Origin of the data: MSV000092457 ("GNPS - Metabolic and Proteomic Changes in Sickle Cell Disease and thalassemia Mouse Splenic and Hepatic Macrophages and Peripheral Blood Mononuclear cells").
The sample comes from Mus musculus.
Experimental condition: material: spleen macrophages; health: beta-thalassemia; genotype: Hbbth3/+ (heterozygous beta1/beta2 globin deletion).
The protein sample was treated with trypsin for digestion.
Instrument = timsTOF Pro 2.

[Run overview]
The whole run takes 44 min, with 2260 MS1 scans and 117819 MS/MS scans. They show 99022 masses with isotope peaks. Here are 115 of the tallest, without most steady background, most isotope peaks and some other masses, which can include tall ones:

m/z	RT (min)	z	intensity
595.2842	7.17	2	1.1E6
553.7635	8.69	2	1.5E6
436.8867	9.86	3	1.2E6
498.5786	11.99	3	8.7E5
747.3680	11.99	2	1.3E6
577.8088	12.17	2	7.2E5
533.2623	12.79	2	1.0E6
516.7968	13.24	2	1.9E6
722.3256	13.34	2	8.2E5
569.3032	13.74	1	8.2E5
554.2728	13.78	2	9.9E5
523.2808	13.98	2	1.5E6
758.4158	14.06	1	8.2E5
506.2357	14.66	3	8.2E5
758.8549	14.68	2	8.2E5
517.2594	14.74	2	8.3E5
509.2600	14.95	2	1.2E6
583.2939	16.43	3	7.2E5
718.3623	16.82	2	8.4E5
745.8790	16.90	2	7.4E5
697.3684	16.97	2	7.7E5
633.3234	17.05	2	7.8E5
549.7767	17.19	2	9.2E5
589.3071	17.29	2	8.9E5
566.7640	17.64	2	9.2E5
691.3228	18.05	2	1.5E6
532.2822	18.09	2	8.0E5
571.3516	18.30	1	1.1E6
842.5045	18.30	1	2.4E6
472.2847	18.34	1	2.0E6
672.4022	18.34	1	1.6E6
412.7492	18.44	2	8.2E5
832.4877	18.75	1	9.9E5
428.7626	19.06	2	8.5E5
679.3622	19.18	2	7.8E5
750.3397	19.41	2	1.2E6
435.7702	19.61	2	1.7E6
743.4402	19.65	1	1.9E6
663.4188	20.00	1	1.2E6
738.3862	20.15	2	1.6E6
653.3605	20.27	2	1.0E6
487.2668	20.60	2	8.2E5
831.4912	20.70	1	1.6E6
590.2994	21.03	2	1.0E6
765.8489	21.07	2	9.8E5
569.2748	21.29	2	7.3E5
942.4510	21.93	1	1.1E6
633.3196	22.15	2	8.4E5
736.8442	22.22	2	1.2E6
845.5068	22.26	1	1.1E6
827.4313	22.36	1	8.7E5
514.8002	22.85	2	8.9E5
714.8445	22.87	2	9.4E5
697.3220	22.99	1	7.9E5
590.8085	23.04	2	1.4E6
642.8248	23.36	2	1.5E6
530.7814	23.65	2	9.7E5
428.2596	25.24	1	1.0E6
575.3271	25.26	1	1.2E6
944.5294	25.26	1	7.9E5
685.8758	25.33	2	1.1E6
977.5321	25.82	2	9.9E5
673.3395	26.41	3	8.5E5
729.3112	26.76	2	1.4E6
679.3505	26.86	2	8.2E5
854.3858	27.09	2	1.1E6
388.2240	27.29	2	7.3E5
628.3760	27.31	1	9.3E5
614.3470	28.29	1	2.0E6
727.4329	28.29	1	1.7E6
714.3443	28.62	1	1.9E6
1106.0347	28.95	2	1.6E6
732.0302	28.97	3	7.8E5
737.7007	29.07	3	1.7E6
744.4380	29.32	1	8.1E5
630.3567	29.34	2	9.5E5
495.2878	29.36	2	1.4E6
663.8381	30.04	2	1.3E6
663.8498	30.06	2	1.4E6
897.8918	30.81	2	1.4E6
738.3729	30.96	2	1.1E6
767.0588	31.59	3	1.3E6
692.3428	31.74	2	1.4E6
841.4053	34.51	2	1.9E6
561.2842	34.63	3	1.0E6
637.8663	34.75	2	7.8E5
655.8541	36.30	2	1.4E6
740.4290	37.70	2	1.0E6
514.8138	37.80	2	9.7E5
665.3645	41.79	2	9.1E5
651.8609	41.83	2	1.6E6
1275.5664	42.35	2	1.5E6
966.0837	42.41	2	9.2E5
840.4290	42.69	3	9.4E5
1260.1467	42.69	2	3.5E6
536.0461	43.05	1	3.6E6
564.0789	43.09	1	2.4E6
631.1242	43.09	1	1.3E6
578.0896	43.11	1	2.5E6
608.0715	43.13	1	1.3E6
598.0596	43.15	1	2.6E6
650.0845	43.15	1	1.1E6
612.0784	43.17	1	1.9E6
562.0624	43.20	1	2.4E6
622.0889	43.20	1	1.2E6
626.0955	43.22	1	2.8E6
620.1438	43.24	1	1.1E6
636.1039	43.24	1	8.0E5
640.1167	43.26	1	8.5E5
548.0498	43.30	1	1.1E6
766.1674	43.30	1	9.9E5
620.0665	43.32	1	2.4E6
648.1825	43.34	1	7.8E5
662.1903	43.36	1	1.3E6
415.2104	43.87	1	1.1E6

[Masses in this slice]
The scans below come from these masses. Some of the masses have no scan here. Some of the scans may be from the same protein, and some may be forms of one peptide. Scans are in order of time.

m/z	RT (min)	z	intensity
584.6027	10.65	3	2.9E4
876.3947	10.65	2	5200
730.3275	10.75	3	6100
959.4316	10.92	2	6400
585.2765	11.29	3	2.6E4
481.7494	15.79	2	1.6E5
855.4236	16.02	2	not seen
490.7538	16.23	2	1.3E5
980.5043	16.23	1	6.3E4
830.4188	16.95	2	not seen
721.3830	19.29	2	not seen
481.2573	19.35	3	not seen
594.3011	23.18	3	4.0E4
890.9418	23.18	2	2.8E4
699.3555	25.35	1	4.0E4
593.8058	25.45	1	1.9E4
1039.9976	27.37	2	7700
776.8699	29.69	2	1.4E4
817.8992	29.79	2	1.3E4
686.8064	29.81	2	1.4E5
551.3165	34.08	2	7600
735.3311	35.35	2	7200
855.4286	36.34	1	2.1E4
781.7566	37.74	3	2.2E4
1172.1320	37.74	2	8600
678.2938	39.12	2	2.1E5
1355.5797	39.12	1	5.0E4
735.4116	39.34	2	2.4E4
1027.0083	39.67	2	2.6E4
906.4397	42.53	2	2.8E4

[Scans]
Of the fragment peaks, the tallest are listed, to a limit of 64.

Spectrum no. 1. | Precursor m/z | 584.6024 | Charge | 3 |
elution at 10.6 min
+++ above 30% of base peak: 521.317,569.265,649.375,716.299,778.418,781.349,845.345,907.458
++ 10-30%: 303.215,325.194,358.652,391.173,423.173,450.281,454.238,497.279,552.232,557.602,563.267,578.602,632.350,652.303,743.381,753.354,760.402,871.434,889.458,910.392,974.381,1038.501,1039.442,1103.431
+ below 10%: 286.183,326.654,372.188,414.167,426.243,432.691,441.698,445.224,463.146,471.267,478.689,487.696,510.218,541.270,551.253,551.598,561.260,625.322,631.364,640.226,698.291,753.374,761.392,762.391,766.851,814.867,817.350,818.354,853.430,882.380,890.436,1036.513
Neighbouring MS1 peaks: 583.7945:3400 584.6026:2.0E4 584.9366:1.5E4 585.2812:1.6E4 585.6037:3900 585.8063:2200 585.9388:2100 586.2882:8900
Plausible peptides:
1) RPAEDM[+15.9949]EEEQAFKR - 0.99
What each peak is: 286.18 -> y2-NH3; 303.22 -> y2; 325.19 -> b3; 358.65 -> b6++; 414.17 -> b7-H2O++; 423.17 -> b7++; 426.24 -> a4; 445.22 -> y7-H2O++; 450.28 -> y3; 454.24 -> b4; 463.15 -> int(AEDM[+15.9949]); 478.69 -> b8-H2O++; 487.70 -> b8++; 521.32 -> y4; 541.27 -> a5; 551.25 -> b5-H2O; 563.27 -> precursor-CH4SO+++; 569.27 -> b5; 578.60 -> precursor-H2O+++; 632.35 -> y5-NH3; 649.38 -> y5; 652.30 -> b6-CH4SO; 698.29 -> b6-H2O; 716.30 -> b6; 760.40 -> y6-H2O; 761.39 -> y6-NH3; 778.42 -> y6; 781.35 -> b7-CH4SO; 817.35 -> a7; 845.35 -> b7; 890.44 -> y7-NH3; 907.46 -> y7; 910.39 -> b8-CH4SO; 974.38 -> b8; 1103.43 -> b9

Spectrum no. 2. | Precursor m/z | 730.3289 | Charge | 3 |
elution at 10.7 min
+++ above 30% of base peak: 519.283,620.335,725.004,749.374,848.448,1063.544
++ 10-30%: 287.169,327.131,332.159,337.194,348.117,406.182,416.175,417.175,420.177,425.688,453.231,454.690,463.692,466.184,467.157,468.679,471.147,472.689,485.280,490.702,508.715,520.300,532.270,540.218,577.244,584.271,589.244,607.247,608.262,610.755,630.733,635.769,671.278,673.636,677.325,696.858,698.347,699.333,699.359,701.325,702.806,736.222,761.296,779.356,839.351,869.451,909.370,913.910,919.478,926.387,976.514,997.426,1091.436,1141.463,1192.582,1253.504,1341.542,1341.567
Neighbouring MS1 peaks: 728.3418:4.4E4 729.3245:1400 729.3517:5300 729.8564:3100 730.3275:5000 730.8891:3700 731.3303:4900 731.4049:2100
Plausible peptides:
1) GIGHEESESAESGAVETTKDR - 0.99
What each peak is: 420.18 -> b8++; 454.69 -> b9-H2O++; 463.69 -> b9++; 519.28 -> y4; 532.27 -> y10++; 607.25 -> b12++; 620.34 -> y5; 635.77 -> b13++; 671.28 -> b14++; 673.64 -> y19+++; 749.37 -> y6; 839.35 -> b8; 848.45 -> y7; 919.48 -> y8; 926.39 -> b9; 976.51 -> y9; 997.43 -> b10; 1063.54 -> y10; 1192.58 -> y11; 1341.57 -> b14

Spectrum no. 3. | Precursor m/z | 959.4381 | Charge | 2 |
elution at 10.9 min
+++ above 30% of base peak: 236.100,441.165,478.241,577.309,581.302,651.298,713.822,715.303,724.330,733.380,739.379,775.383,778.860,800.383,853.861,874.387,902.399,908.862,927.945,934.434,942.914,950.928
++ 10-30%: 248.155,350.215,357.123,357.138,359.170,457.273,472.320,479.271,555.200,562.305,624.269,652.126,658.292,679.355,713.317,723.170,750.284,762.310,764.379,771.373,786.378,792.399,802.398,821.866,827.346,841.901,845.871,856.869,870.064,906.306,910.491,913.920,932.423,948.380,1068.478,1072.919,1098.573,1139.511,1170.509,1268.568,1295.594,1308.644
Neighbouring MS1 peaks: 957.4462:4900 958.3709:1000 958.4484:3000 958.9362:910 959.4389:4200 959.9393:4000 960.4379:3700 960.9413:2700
Plausible peptides:
1) GIGHEESESAESGAVETTK - 0.90
What each peak is: 577.31 -> y5; 775.38 -> y8-NH3; 792.40 -> y8; 845.87 -> y16++; 874.39 -> y17++; 950.93 -> precursor-NH3++; 1295.59 -> y13

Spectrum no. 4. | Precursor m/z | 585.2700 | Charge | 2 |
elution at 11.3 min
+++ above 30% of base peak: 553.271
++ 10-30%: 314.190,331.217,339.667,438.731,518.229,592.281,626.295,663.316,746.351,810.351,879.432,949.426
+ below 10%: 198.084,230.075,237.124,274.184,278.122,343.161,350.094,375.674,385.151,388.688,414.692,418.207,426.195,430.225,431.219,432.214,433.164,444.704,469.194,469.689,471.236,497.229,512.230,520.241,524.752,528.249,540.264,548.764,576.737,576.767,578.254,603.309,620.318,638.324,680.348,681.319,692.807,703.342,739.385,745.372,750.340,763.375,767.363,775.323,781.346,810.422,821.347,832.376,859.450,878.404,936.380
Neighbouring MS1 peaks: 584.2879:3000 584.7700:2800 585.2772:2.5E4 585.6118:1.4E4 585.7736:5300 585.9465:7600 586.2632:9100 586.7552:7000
Plausible peptides:
1) GGDLM[+15.9949]AYDRR - 0.99
What each peak is: 230.08 -> b3; 314.19 -> y2-NH3; 331.22 -> y2; 343.16 -> b4; 426.20 -> b5-CH4SO; 528.25 -> y8++; 553.27 -> precursor-CH4SO++; 576.77 -> precursor-NH3++; 592.28 -> y4-NH3; 663.32 -> y5-NH3; 680.35 -> y5; 775.32 -> b8-CH4SO; 810.35 -> y6-NH3

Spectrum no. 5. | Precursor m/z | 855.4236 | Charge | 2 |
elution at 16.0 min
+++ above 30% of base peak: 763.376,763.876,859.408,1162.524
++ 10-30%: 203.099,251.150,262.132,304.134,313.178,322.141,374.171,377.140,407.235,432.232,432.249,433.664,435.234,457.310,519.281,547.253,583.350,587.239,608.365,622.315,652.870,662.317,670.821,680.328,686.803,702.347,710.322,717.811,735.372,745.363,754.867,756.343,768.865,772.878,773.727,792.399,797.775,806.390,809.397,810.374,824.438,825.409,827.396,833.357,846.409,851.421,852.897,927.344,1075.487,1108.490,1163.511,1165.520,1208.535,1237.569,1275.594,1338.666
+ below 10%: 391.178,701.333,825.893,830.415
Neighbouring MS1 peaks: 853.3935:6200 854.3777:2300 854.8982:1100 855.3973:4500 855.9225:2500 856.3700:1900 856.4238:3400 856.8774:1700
Plausible peptides:
1) SPHLLSSEPNESVADK - 0.90
What each peak is: 432.25 -> y4; 435.23 -> b4; 519.28 -> y5; 680.33 -> b13-H2O++; 754.87 -> y14-NH3++; 763.38 -> y14++; 763.88 -> y14++ 13C; 846.41 -> precursor-H2O++; 851.42 -> b8; 859.41 -> y8; 1075.49 -> y10; 1162.52 -> y11; 1275.59 -> y12

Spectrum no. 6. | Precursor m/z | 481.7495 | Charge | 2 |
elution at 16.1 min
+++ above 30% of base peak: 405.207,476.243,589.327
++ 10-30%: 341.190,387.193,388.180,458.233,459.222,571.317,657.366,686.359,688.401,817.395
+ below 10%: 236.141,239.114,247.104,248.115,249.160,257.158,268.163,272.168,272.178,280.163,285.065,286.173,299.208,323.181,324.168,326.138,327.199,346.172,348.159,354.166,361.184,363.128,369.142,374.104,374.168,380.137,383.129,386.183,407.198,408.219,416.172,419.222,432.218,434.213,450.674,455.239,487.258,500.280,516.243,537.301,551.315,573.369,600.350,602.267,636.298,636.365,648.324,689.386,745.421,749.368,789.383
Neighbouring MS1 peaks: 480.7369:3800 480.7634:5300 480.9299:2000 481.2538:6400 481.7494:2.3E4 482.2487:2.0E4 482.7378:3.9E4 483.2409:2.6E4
Plausible peptides:
1) [-18.0106]-EYVIATER - 0.70
2) something unlisted - 0.30
What each peak is: 247.10 -> a2; 268.16 -> int(IAT-H2O); 286.17 -> int(IAT); 346.17 -> a3; 374.17 -> b3; 387.19 -> y3-H2O; 388.18 -> y3-NH3; 405.21 -> y3; 458.23 -> y4-H2O; 459.22 -> y4-NH3; 476.24 -> y4; 487.26 -> b4; 571.32 -> y5-H2O; 589.33 -> y5; 688.40 -> y6

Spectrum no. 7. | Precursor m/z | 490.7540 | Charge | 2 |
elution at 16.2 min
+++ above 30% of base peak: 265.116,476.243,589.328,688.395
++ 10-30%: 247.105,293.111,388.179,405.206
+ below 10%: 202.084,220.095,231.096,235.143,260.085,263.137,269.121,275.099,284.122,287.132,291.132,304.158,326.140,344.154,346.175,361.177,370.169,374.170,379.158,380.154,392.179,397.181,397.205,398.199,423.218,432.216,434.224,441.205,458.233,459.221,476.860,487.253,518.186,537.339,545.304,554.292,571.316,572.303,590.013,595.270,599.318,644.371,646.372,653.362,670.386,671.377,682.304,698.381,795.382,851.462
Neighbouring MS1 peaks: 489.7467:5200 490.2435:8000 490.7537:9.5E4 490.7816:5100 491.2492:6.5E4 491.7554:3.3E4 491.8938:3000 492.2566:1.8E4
Plausible peptides:
1) EYVIATER - 0.99
What each peak is: 231.10 -> int(TE); 235.14 -> int(YV-CO); 263.14 -> int(YV); 265.12 -> a2; 275.10 -> b2-H2O; 287.13 -> y2-NH3; 293.11 -> b2; 304.16 -> y2; 374.17 -> b3-H2O; 388.18 -> y3-NH3; 392.18 -> b3; 405.21 -> y3; 458.23 -> y4-H2O; 459.22 -> y4-NH3; 476.24 -> y4; 487.25 -> b4-H2O; 571.32 -> y5-H2O; 572.30 -> y5-NH3; 589.33 -> y5; 670.39 -> y6-H2O; 671.38 -> y6-NH3; 688.40 -> y6; 851.46 -> y7

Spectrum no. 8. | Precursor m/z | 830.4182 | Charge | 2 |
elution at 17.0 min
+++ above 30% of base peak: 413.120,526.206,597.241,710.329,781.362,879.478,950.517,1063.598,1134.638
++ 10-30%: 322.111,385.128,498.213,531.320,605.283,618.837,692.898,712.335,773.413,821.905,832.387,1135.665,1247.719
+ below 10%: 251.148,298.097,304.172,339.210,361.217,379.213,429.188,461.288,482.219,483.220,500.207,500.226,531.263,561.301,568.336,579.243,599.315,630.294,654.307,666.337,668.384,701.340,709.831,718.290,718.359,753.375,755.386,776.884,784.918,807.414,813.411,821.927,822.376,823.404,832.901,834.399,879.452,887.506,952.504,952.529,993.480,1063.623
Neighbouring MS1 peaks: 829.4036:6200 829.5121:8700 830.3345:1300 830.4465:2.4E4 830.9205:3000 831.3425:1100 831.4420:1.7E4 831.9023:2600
Plausible peptides:
1) N[+0.9840]C[+57.0215]HLAIAPNHAVVSR - 0.99
What each peak is: 251.15 -> int(HL); 298.10 -> int(C[+57.0215]H); 361.22 -> y3; 385.13 -> a3; 413.12 -> b3; 482.22 -> int(C[+57.0215]HLA); 498.21 -> a4; 526.21 -> b4; 531.32 -> y5; 579.24 -> b5-H2O; 597.24 -> b5; 668.38 -> y6; 692.90 -> y13++; 710.33 -> b6; 781.36 -> b7; 821.91 -> precursor-NH3++; 879.48 -> y8; 950.52 -> y9; 1063.60 -> y10; 1134.64 -> y11; 1247.72 -> y12

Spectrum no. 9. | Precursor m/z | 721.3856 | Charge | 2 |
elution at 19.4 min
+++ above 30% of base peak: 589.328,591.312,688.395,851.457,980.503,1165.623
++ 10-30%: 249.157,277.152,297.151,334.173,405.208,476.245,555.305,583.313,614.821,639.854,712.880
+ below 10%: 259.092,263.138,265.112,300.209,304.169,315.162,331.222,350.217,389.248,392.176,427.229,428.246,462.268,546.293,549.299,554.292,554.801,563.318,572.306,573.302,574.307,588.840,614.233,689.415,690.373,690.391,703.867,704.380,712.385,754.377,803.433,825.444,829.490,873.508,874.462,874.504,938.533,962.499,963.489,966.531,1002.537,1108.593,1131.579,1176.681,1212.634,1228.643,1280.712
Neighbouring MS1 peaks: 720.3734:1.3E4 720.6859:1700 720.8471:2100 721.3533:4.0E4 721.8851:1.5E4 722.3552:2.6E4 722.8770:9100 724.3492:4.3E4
Relative to scan 7, the neutral mass is about 461.26 Da heavier. Shared peaks include that scan's y3, y4, y5, y6 and y7. Shifted by that mass: that scan's b2 to 754.38 (b6 here).
Plausible peptides:
1) YLGKEYVIATER - 0.99
What each peak is: 249.16 -> a2; 263.14 -> int(YV); 277.15 -> b2; 334.17 -> b3; 405.21 -> y3; 427.23 -> b7++; 428.25 -> int(LGKE); 462.27 -> b4; 476.25 -> y4; 546.29 -> y9-NH3++; 554.80 -> y9++; 555.31 -> y9++ 13C; 563.32 -> a5; 572.31 -> y5-NH3; 573.30 -> b5-H2O; 574.31 -> y10-H2O++; 583.31 -> y10++; 589.33 -> y5; 591.31 -> b5; 639.85 -> y11++; 688.40 -> y6; 712.39 -> precursor-H2O++; 712.88 -> precursor-NH3++; 754.38 -> b6; 851.46 -> y7; 938.53 -> a8; 962.50 -> y8-H2O; 966.53 -> b8; 980.50 -> y8; 1108.59 -> y9; 1165.62 -> y10

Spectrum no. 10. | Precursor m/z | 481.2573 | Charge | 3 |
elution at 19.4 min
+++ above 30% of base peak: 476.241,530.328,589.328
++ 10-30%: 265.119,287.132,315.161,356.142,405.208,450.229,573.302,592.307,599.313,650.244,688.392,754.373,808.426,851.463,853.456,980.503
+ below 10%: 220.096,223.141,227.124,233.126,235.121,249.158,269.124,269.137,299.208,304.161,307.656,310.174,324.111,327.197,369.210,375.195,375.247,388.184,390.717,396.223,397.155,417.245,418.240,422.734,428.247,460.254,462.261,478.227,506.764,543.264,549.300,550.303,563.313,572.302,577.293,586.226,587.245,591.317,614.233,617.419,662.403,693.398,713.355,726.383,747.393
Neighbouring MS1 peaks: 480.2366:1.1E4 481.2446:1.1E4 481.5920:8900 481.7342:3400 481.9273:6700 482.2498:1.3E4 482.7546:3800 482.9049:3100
Same neutral mass as scan 9, in a different charge state and at about the same time. The peaks in common include scan 9's b5, b6, y3, y4, y5, y6, y7 and y8.
Plausible peptides:
1) YLGKEYVIATER - 0.99
What each peak is: 249.16 -> a2; 287.13 -> y2-NH3; 299.21 -> int(LGK); 304.16 -> y2; 388.18 -> y3-NH3; 405.21 -> y3; 428.25 -> int(LGKE); 476.24 -> y4; 478.23 -> int(GKEY); 563.31 -> a5; 572.30 -> y5-NH3; 573.30 -> b5-H2O; 589.33 -> y5; 591.32 -> b5; 688.39 -> y6; 726.38 -> a6; 754.37 -> b6; 851.46 -> y7; 853.46 -> b7; 980.50 -> y8

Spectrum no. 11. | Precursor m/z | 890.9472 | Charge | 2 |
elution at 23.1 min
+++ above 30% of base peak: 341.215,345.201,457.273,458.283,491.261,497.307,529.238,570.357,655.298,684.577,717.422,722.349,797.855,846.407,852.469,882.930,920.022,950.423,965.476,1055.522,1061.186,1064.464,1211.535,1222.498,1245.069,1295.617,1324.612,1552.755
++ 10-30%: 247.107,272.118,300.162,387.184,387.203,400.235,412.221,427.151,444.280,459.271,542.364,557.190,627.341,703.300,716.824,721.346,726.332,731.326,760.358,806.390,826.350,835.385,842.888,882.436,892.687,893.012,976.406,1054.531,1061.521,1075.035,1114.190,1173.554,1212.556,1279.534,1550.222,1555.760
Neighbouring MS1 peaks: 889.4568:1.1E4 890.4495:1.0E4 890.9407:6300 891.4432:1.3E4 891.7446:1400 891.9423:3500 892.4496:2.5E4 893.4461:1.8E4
Plausible peptides:
1) TKNLLFNDNTEC[+57.0215]LAK - 0.99
What each peak is: 341.22 -> int(NLL); 457.27 -> b4; 491.26 -> y4; 542.36 -> a5; 570.36 -> b5; 716.82 -> b12-H2O++; 717.42 -> b6; 721.35 -> y6; 835.39 -> y7; 882.44 -> precursor-NH3++; 950.42 -> y8; 1064.46 -> y9; 1211.54 -> y10; 1324.61 -> y11

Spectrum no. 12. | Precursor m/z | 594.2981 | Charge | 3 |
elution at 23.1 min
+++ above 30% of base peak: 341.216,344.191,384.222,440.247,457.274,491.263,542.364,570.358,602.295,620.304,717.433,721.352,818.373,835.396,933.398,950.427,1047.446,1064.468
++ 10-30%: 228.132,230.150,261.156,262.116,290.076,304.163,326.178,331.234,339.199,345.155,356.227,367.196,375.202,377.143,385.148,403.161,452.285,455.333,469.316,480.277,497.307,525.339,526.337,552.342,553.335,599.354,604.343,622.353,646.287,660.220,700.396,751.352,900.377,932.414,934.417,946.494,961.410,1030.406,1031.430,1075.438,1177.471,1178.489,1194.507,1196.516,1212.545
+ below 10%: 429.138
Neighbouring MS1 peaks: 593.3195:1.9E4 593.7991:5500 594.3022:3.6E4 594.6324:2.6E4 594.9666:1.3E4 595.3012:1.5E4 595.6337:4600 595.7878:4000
The same neutral mass as scan 11, at another charge and at about the same time. The peaks in common include scan 11's b4, b5, b6, y4, y6, y7, y8 and y9.
Plausible peptides:
1) TKNLLFNDNTEC[+57.0215]LAK - 0.99
What each peak is: 228.13 -> int(NL); 230.15 -> b2; 261.16 -> int(LF); 262.12 -> int(FN); 326.18 -> b3-H2O; 331.23 -> y3; 341.22 -> int(NLL); 344.19 -> b3; 356.23 -> int(KNL); 375.20 -> int(LFN); 377.14 -> int(FND); 403.16 -> int(EC[+57.0215]L); 440.25 -> b4-NH3; 457.27 -> b4; 491.26 -> y4; 542.36 -> a5; 552.34 -> b5-H2O; 553.34 -> b5-NH3; 570.36 -> b5; 602.30 -> y5-H2O; 620.30 -> y5; 700.40 -> b6-NH3; 717.43 -> b6; 721.35 -> y6; 818.37 -> y7-NH3; 835.40 -> y7; 932.41 -> y8-H2O; 933.40 -> y8-NH3; 946.49 -> b8; 950.43 -> y8; 1047.45 -> y9-NH3; 1064.47 -> y9; 1194.51 -> y10-NH3

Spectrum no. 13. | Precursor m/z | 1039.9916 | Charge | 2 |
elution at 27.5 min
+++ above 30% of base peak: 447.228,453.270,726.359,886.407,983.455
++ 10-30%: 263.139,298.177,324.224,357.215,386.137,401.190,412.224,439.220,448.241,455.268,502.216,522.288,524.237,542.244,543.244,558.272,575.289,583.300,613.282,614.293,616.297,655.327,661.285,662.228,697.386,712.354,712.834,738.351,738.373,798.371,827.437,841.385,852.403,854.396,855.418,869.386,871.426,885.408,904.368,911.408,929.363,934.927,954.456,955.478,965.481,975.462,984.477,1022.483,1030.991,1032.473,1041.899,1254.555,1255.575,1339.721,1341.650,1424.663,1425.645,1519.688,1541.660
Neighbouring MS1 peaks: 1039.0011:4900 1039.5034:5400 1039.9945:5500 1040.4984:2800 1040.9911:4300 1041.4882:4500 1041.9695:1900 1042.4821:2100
Plausible peptides:
1) LPLESDAVEC[+57.0215]LNYQHYK - 0.99
What each peak is: 324.22 -> b3; 447.23 -> y3; 453.27 -> b4; 522.29 -> b5-H2O; 542.24 -> int(PLESD); 558.27 -> y4-NH3; 575.29 -> y4; 613.28 -> int(PLESDA); 655.33 -> b6; 712.83 -> y11++; 726.36 -> b7; 738.35 -> y5; 852.40 -> y6; 869.39 -> y14-H2O++; 885.41 -> b15++; 934.93 -> y15++; 965.48 -> y7; 983.46 -> y16++; 1030.99 -> precursor-H2O++; 1254.56 -> y9; 1341.65 -> b12; 1424.66 -> y11

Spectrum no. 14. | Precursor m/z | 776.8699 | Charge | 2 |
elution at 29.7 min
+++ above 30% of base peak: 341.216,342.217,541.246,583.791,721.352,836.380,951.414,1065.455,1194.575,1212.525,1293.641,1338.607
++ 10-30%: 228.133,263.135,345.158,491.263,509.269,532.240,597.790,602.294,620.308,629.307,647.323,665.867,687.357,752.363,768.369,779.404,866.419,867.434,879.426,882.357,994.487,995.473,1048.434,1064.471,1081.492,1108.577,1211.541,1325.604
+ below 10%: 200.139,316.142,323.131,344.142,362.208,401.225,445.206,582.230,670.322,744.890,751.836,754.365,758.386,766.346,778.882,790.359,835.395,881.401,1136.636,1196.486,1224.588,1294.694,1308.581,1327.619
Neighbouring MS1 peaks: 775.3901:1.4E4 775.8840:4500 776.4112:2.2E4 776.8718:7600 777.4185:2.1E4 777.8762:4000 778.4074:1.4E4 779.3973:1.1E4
Compared with scan 12, this peptide measures about 228.15 Da lighter. The peaks in common include that scan's y4, y5 and y6.
Plausible peptides:
1) NLLFNDN[+0.9840]TEC[+57.0215]LAK - 0.98
What each peak is: 200.14 -> a2; 228.13 -> b2; 341.22 -> b3; 345.16 -> int(C[+57.0215]LA); 491.26 -> y4; 602.29 -> y5-H2O; 620.31 -> y5; 721.35 -> y6; 768.37 -> precursor-NH3++; 836.38 -> y7; 951.41 -> y8; 1048.43 -> y9-NH3; 1065.46 -> y9; 1212.53 -> y10; 1308.58 -> y11-NH3; 1325.60 -> y11

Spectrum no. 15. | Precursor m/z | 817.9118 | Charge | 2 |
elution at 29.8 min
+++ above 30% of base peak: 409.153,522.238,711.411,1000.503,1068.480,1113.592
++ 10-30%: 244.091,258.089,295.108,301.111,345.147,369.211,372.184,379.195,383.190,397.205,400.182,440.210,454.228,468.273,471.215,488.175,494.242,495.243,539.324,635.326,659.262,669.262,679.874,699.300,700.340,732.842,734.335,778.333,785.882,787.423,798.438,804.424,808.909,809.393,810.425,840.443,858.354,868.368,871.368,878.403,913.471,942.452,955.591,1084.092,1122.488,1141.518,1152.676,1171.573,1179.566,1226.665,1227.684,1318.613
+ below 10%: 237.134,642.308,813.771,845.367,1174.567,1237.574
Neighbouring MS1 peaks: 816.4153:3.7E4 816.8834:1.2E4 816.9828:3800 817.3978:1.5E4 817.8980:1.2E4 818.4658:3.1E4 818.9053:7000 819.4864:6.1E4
Plausible peptides:
1) M[+15.9949]FNIISDSPSPIAAR - 0.99
What each peak is: 295.11 -> b2; 369.21 -> int(SPIA); 409.15 -> b3; 494.24 -> a4; 522.24 -> b4; 635.33 -> b5; 711.41 -> y7; 798.44 -> y8; 808.91 -> precursor-H2O++; 809.39 -> precursor-NH3++; 913.47 -> y9; 1000.50 -> y10; 1113.59 -> y11; 1226.67 -> y12; 1318.61 -> b12

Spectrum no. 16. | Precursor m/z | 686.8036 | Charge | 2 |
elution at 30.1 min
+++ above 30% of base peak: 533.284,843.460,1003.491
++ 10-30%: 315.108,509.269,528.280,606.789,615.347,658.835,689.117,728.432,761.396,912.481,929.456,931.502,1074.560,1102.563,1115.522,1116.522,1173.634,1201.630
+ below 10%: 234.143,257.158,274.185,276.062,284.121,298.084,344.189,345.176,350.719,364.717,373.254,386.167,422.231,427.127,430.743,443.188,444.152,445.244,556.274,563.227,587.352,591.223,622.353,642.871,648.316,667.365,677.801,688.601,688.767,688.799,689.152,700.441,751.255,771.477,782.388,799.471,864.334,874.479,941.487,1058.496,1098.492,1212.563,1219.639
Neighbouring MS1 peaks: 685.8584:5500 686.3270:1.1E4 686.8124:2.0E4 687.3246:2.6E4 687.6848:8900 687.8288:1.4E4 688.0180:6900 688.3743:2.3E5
Plausible peptides:
1) C[+57.0215]PGEFC[+57.0215]LFQSK - 0.99
What each peak is: 234.14 -> y2; 315.11 -> b3; 344.19 -> y3-H2O; 345.18 -> y3-NH3; 444.15 -> b4; 509.27 -> y4; 563.23 -> a5; 591.22 -> b5; 606.79 -> y10++; 622.35 -> y5; 677.80 -> precursor-H2O++; 751.26 -> b6; 782.39 -> y6; 864.33 -> b7; 929.46 -> y7; 1058.50 -> y8; 1098.49 -> y9-NH3; 1115.52 -> y9; 1116.52 -> y9 13C; 1212.56 -> y10

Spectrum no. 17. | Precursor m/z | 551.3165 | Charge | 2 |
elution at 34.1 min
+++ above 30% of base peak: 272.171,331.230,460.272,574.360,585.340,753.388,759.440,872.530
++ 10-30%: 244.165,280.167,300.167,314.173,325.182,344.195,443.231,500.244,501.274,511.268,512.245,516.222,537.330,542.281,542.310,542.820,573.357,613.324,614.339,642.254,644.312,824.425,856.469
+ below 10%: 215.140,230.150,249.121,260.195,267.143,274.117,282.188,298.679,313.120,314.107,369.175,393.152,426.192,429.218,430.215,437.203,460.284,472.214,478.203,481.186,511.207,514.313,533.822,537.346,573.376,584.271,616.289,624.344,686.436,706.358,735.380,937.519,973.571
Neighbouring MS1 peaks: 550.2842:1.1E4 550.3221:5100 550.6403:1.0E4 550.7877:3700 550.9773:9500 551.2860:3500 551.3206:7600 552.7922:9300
Plausible peptides:
1) QTIWLEALK - 0.99
What each peak is: 260.20 -> y2; 300.17 -> int(IW); 325.18 -> b3-H2O; 331.23 -> y3; 460.27 -> y4; 500.24 -> int(WLEA); 511.27 -> b4-H2O; 512.25 -> b4-NH3; 542.31 -> precursor-H2O++; 573.36 -> y5; 624.34 -> b5-H2O; 753.39 -> b6-H2O; 759.44 -> y6; 824.43 -> b7-H2O; 872.53 -> y7; 937.52 -> b8-H2O; 973.57 -> y8

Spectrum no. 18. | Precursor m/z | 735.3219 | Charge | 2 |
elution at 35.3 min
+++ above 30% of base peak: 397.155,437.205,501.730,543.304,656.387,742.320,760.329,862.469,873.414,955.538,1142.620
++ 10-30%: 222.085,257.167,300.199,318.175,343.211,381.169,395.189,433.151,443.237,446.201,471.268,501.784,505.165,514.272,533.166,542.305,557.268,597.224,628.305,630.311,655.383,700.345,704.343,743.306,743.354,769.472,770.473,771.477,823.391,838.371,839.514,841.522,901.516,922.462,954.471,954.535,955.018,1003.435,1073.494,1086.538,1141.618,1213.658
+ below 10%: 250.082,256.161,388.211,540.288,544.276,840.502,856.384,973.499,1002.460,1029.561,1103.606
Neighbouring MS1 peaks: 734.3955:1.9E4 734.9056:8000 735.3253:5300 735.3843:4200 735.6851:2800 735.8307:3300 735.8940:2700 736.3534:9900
Plausible peptides:
1) QC[+57.0215]SSSPLLEAC[+57.0215]AF - 0.90
What each peak is: 397.16 -> y3; 533.17 -> b5-NH3; 742.32 -> b7-H2O; 743.31 -> b7-NH3; 760.33 -> b7; 856.38 -> b8-NH3; 873.41 -> b8; 1002.46 -> b9; 1073.49 -> b10

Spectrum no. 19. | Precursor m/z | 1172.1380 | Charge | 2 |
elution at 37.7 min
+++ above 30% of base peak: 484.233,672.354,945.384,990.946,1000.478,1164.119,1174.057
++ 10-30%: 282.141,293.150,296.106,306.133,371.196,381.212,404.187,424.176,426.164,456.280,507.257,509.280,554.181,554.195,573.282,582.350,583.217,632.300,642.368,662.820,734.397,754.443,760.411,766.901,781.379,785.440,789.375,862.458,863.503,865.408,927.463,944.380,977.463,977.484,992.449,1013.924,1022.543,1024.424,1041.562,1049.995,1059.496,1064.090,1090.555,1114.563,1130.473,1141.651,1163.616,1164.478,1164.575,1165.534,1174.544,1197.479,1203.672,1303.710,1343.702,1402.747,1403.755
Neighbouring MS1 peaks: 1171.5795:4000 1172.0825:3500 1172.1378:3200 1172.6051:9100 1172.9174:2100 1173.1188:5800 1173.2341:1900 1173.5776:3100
Plausible peptides:
1) TDKVEVLQQVLLDQQVQFGR - 0.90
What each peak is: 573.28 -> b5; 672.35 -> b6; 734.40 -> y6; 785.44 -> b7; 862.46 -> y7; 977.48 -> y8; 1041.56 -> b9; 1064.09 -> y18++; 1090.56 -> y9; 1163.62 -> precursor-NH3++; 1164.12 -> precursor-NH3++ 13C

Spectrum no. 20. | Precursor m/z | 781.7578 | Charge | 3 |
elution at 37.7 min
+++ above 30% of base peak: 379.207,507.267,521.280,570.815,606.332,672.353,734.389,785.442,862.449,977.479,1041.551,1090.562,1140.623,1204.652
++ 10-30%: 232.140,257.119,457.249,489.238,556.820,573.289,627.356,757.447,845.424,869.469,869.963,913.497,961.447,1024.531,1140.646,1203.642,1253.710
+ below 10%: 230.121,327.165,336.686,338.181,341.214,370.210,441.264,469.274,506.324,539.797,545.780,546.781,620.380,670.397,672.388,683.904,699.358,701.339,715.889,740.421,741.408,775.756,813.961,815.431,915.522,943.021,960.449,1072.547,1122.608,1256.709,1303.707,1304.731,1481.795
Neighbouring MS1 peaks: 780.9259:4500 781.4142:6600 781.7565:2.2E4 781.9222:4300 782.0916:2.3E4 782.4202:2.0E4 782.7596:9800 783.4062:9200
Same neutral mass as scan 19, in a different charge state and at about the same time. Shared peaks include that scan's b5, b6, b7, b9, y6, y7, y8 and y9.
Plausible peptides:
1) TDKVEVLQQVLLDQQVQFGR - 0.99
What each peak is: 232.14 -> y2; 327.17 -> b3-H2O; 336.69 -> b6++; 341.21 -> int(VLQ); 379.21 -> y3; 457.25 -> b8++; 469.27 -> int(VLQQ); 489.24 -> y8++; 507.27 -> y4; 521.28 -> b9++; 545.78 -> y9++; 570.82 -> b10++; 573.29 -> b5; 606.33 -> y5; 627.36 -> b11++; 672.35 -> b6; 683.90 -> b12++; 715.89 -> y12++; 734.39 -> y6; 741.41 -> b13++; 757.45 -> a7; 775.76 -> precursor-H2O+++; 785.44 -> b7; 845.42 -> y7-NH3; 862.45 -> y7; 869.47 -> b15++; 913.50 -> b8; 960.45 -> y8-NH3; 977.48 -> y8; 1024.53 -> b9-NH3; 1041.55 -> b9; 1072.55 -> y9-H2O; 1090.56 -> y9; 1122.61 -> b10-H2O; 1140.62 -> b10; 1203.64 -> y10; 1253.71 -> b11; 1481.80 -> b13

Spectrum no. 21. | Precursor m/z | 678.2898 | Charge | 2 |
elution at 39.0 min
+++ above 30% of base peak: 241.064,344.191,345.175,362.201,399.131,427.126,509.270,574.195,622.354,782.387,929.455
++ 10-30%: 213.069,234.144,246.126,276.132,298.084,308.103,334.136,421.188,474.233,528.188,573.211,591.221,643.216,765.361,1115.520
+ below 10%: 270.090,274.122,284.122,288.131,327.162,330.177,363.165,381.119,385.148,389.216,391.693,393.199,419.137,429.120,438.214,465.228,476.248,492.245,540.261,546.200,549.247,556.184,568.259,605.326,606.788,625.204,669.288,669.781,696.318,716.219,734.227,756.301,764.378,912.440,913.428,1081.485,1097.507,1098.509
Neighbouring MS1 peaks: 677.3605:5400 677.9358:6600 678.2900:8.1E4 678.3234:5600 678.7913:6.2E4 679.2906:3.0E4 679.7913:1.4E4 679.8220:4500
Relative to scan 16, this peptide measures about 17.03 Da lighter. Shared peaks include that scan's y2, y4, y5, y6, y7, y9 and y10++. Shifted by that mass: scan 16's b3 to 298.08, b4 to 427.13, b5 to 574.20, b6 to 734.23.
Plausible peptides:
1) C[+39.9949]PGEFC[+57.0215]LFQSK - 0.90
What each peak is: 213.07 -> a2; 234.14 -> y2; 241.06 -> b2; 246.13 -> int(C[+57.0215]L-CO); 270.09 -> a3; 274.12 -> int(C[+57.0215]L); 276.13 -> int(FQ); 284.12 -> int(PGE); 298.08 -> b3; 308.10 -> int(FC[+57.0215]); 334.14 -> int(GEF); 344.19 -> y3-H2O; 345.18 -> y3-NH3; 362.20 -> y3; 363.17 -> int(FQS); 389.22 -> int(LFQ); 391.69 -> y6++; 399.13 -> a4; 421.19 -> int(FC[+57.0215]L); 427.13 -> b4; 465.23 -> y7++; 476.25 -> int(LFQS); 492.25 -> y4-NH3; 509.27 -> y4; 546.20 -> a5; 549.25 -> y9-H2O++; 556.18 -> b5-H2O; 568.26 -> int(FC[+57.0215]LF); 574.20 -> b5; 591.22 -> int(PGEFC[+57.0215]); 605.33 -> y5-NH3; 606.79 -> y10++; 622.35 -> y5; 669.29 -> precursor-H2O++; 669.78 -> precursor-NH3++; 716.22 -> b6-H2O; 734.23 -> b6; 764.38 -> y6-H2O; 765.36 -> y6-NH3; 782.39 -> y6; 912.44 -> y7-NH3; 929.46 -> y7; 1097.51 -> y9-H2O; 1115.52 -> y9

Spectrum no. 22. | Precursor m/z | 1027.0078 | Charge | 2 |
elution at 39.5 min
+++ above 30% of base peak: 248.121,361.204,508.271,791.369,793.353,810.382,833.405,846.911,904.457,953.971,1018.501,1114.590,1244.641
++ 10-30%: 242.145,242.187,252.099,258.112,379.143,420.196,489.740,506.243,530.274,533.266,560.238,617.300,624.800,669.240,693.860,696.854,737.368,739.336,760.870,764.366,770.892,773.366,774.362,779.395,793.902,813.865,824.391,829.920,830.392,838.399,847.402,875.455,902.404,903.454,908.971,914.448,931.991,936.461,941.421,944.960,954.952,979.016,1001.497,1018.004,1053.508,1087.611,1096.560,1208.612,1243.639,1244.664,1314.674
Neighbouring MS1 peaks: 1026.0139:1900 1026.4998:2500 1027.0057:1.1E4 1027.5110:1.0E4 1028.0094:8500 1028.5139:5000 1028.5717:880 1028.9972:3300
Plausible peptides:
1) LKQC[+57.0215]SSSPLLEAC[+57.0215]AFLTQ - 0.99
What each peak is: 242.19 -> b2; 248.12 -> y2; 361.20 -> y3; 379.14 -> int(C[+57.0215]AF); 508.27 -> y4; 530.27 -> b4; 617.30 -> b5; 739.34 -> y6; 764.37 -> b14-H2O++; 773.37 -> b14++; 791.37 -> b7; 793.35 -> y7-NH3; 810.38 -> y7; 838.40 -> b15-NH3++; 846.91 -> b15++; 903.45 -> b16++; 944.96 -> b17-H2O++; 953.97 -> b17++; 1001.50 -> b9; 1018.00 -> precursor-H2O++; 1018.50 -> precursor-NH3++; 1114.59 -> b10; 1243.64 -> b11; 1244.64 -> y11-H2O; 1314.67 -> b12

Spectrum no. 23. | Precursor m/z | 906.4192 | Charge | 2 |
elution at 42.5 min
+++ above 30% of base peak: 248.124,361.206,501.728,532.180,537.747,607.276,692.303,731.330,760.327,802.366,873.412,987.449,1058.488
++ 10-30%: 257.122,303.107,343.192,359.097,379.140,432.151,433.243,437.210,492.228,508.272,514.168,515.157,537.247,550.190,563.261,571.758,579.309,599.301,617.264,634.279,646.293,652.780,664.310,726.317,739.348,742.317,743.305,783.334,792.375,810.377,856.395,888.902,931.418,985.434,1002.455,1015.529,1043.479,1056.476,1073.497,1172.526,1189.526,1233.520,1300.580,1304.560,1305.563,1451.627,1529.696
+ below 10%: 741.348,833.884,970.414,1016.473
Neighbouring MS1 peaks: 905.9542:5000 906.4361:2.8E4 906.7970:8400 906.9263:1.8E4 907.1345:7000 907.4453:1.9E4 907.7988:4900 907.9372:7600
Compared with scan 22, this peptide measures about 241.18 Da lighter. The peaks in common include scan 22's y2, y3, y4, y6 and y7. Moved by the same mass: scan 22's b7 to 550.19 (b5 here), b9 to 760.33 (b7 here), b10 to 873.41 (b8 here), b11 to 1002.46 (b9 here), b12 to 1073.50 (b10 here).
Plausible peptides:
1) QC[+57.0215]SSSPLLEAC[+57.0215]AFLTQ - 0.99
What each peak is: 248.12 -> y2; 343.19 -> y3-H2O; 359.10 -> b3-NH3; 361.21 -> y3; 379.14 -> int(C[+57.0215]AF); 432.15 -> int(EAC[+57.0215]A); 433.24 -> int(AFLT); 492.23 -> int(C[+57.0215]AFL); 508.27 -> y4; 532.18 -> b5-H2O; 550.19 -> b5; 579.31 -> y5; 739.35 -> y6; 742.32 -> b7-H2O; 743.31 -> b7-NH3; 760.33 -> b7; 792.38 -> y7-H2O; 810.38 -> y7; 856.40 -> b8-NH3; 873.41 -> b8; 985.43 -> b9-NH3; 1002.46 -> b9; 1056.48 -> b10-NH3; 1073.50 -> b10; 1233.52 -> b11; 1304.56 -> b12; 1305.56 -> b12 13C; 1451.63 -> b13

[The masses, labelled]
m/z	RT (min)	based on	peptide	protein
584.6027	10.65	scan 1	RPAEDM[+15.9949]EEEQAFKR	Hnrnpk
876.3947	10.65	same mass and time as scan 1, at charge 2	RPAEDM[+15.9949]EEEQAFKR	Hnrnpk
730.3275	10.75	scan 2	GIGHEESESAESGAVETTKDR	Gm12250
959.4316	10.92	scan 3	GIGHEESESAESGAVETTK	Gm12250
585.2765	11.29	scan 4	GGDLM[+15.9949]AYDRR	Hnrnpk
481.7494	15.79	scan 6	[-18.0106]-EYVIATER (uncertain)	Ltf, if the peptide is right
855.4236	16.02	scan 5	SPHLLSSEPNESVADK	Gm12250
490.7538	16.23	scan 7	EYVIATER	Ltf
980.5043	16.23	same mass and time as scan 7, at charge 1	EYVIATER	Ltf
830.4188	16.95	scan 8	N[+0.9840]C[+57.0215]HLAIAPNHAVVSR	Ltf
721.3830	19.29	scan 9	YLGKEYVIATER	Ltf
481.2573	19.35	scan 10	YLGKEYVIATER	Ltf
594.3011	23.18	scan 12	TKNLLFNDNTEC[+57.0215]LAK	Ltf
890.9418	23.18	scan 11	TKNLLFNDNTEC[+57.0215]LAK	Ltf
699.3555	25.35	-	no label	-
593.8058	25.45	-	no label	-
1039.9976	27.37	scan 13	LPLESDAVEC[+57.0215]LNYQHYK	Hnrnpk
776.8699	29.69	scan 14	NLLFNDN[+0.9840]TEC[+57.0215]LAK	Ltf
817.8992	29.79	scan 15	M[+15.9949]FNIISDSPSPIAAR	Rasa1
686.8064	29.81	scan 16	C[+57.0215]PGEFC[+57.0215]LFQSK	Ltf
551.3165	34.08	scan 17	QTIWLEALK	Gm12250
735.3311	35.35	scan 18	QC[+57.0215]SSSPLLEAC[+57.0215]AF	Ltf
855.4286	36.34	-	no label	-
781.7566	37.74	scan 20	TDKVEVLQQVLLDQQVQFGR	Ltf
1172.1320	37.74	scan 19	TDKVEVLQQVLLDQQVQFGR	Ltf
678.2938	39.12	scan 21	C[+39.9949]PGEFC[+57.0215]LFQSK	Ltf
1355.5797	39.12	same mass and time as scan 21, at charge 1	C[+39.9949]PGEFC[+57.0215]LFQSK	Ltf
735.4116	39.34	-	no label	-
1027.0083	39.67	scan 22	LKQC[+57.0215]SSSPLLEAC[+57.0215]AFLTQ	Ltf
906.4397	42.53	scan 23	QC[+57.0215]SSSPLLEAC[+57.0215]AFLTQ	Ltf

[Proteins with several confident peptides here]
- Scans 1, 4 and 13: 3 peptides of Heterogeneous nuclear ribonucleoprotein K (Hnrnpk, P61979). These scans cover residues 22-35, 123-139 and 317-326 of its 463 residues.
- Scans 2, 3, 5 and 17: 4 peptides of Interferon-gamma-inducible GTPase 10 (Gm12250, Q0GUM3). These scans cover residues 90-110, 279-287 and 345-360 of its 417 residues.
- Scans 7, 8, 9, 10, 11, 12, 14, 16, 18, 19, 20, 21, 22 and 23: 10 peptides of Lactotransferrin (Ltf, P08071). These scans cover residues 604-638, 643-668 and 678-707 of its 707 residues. Scan 6 may belong here too.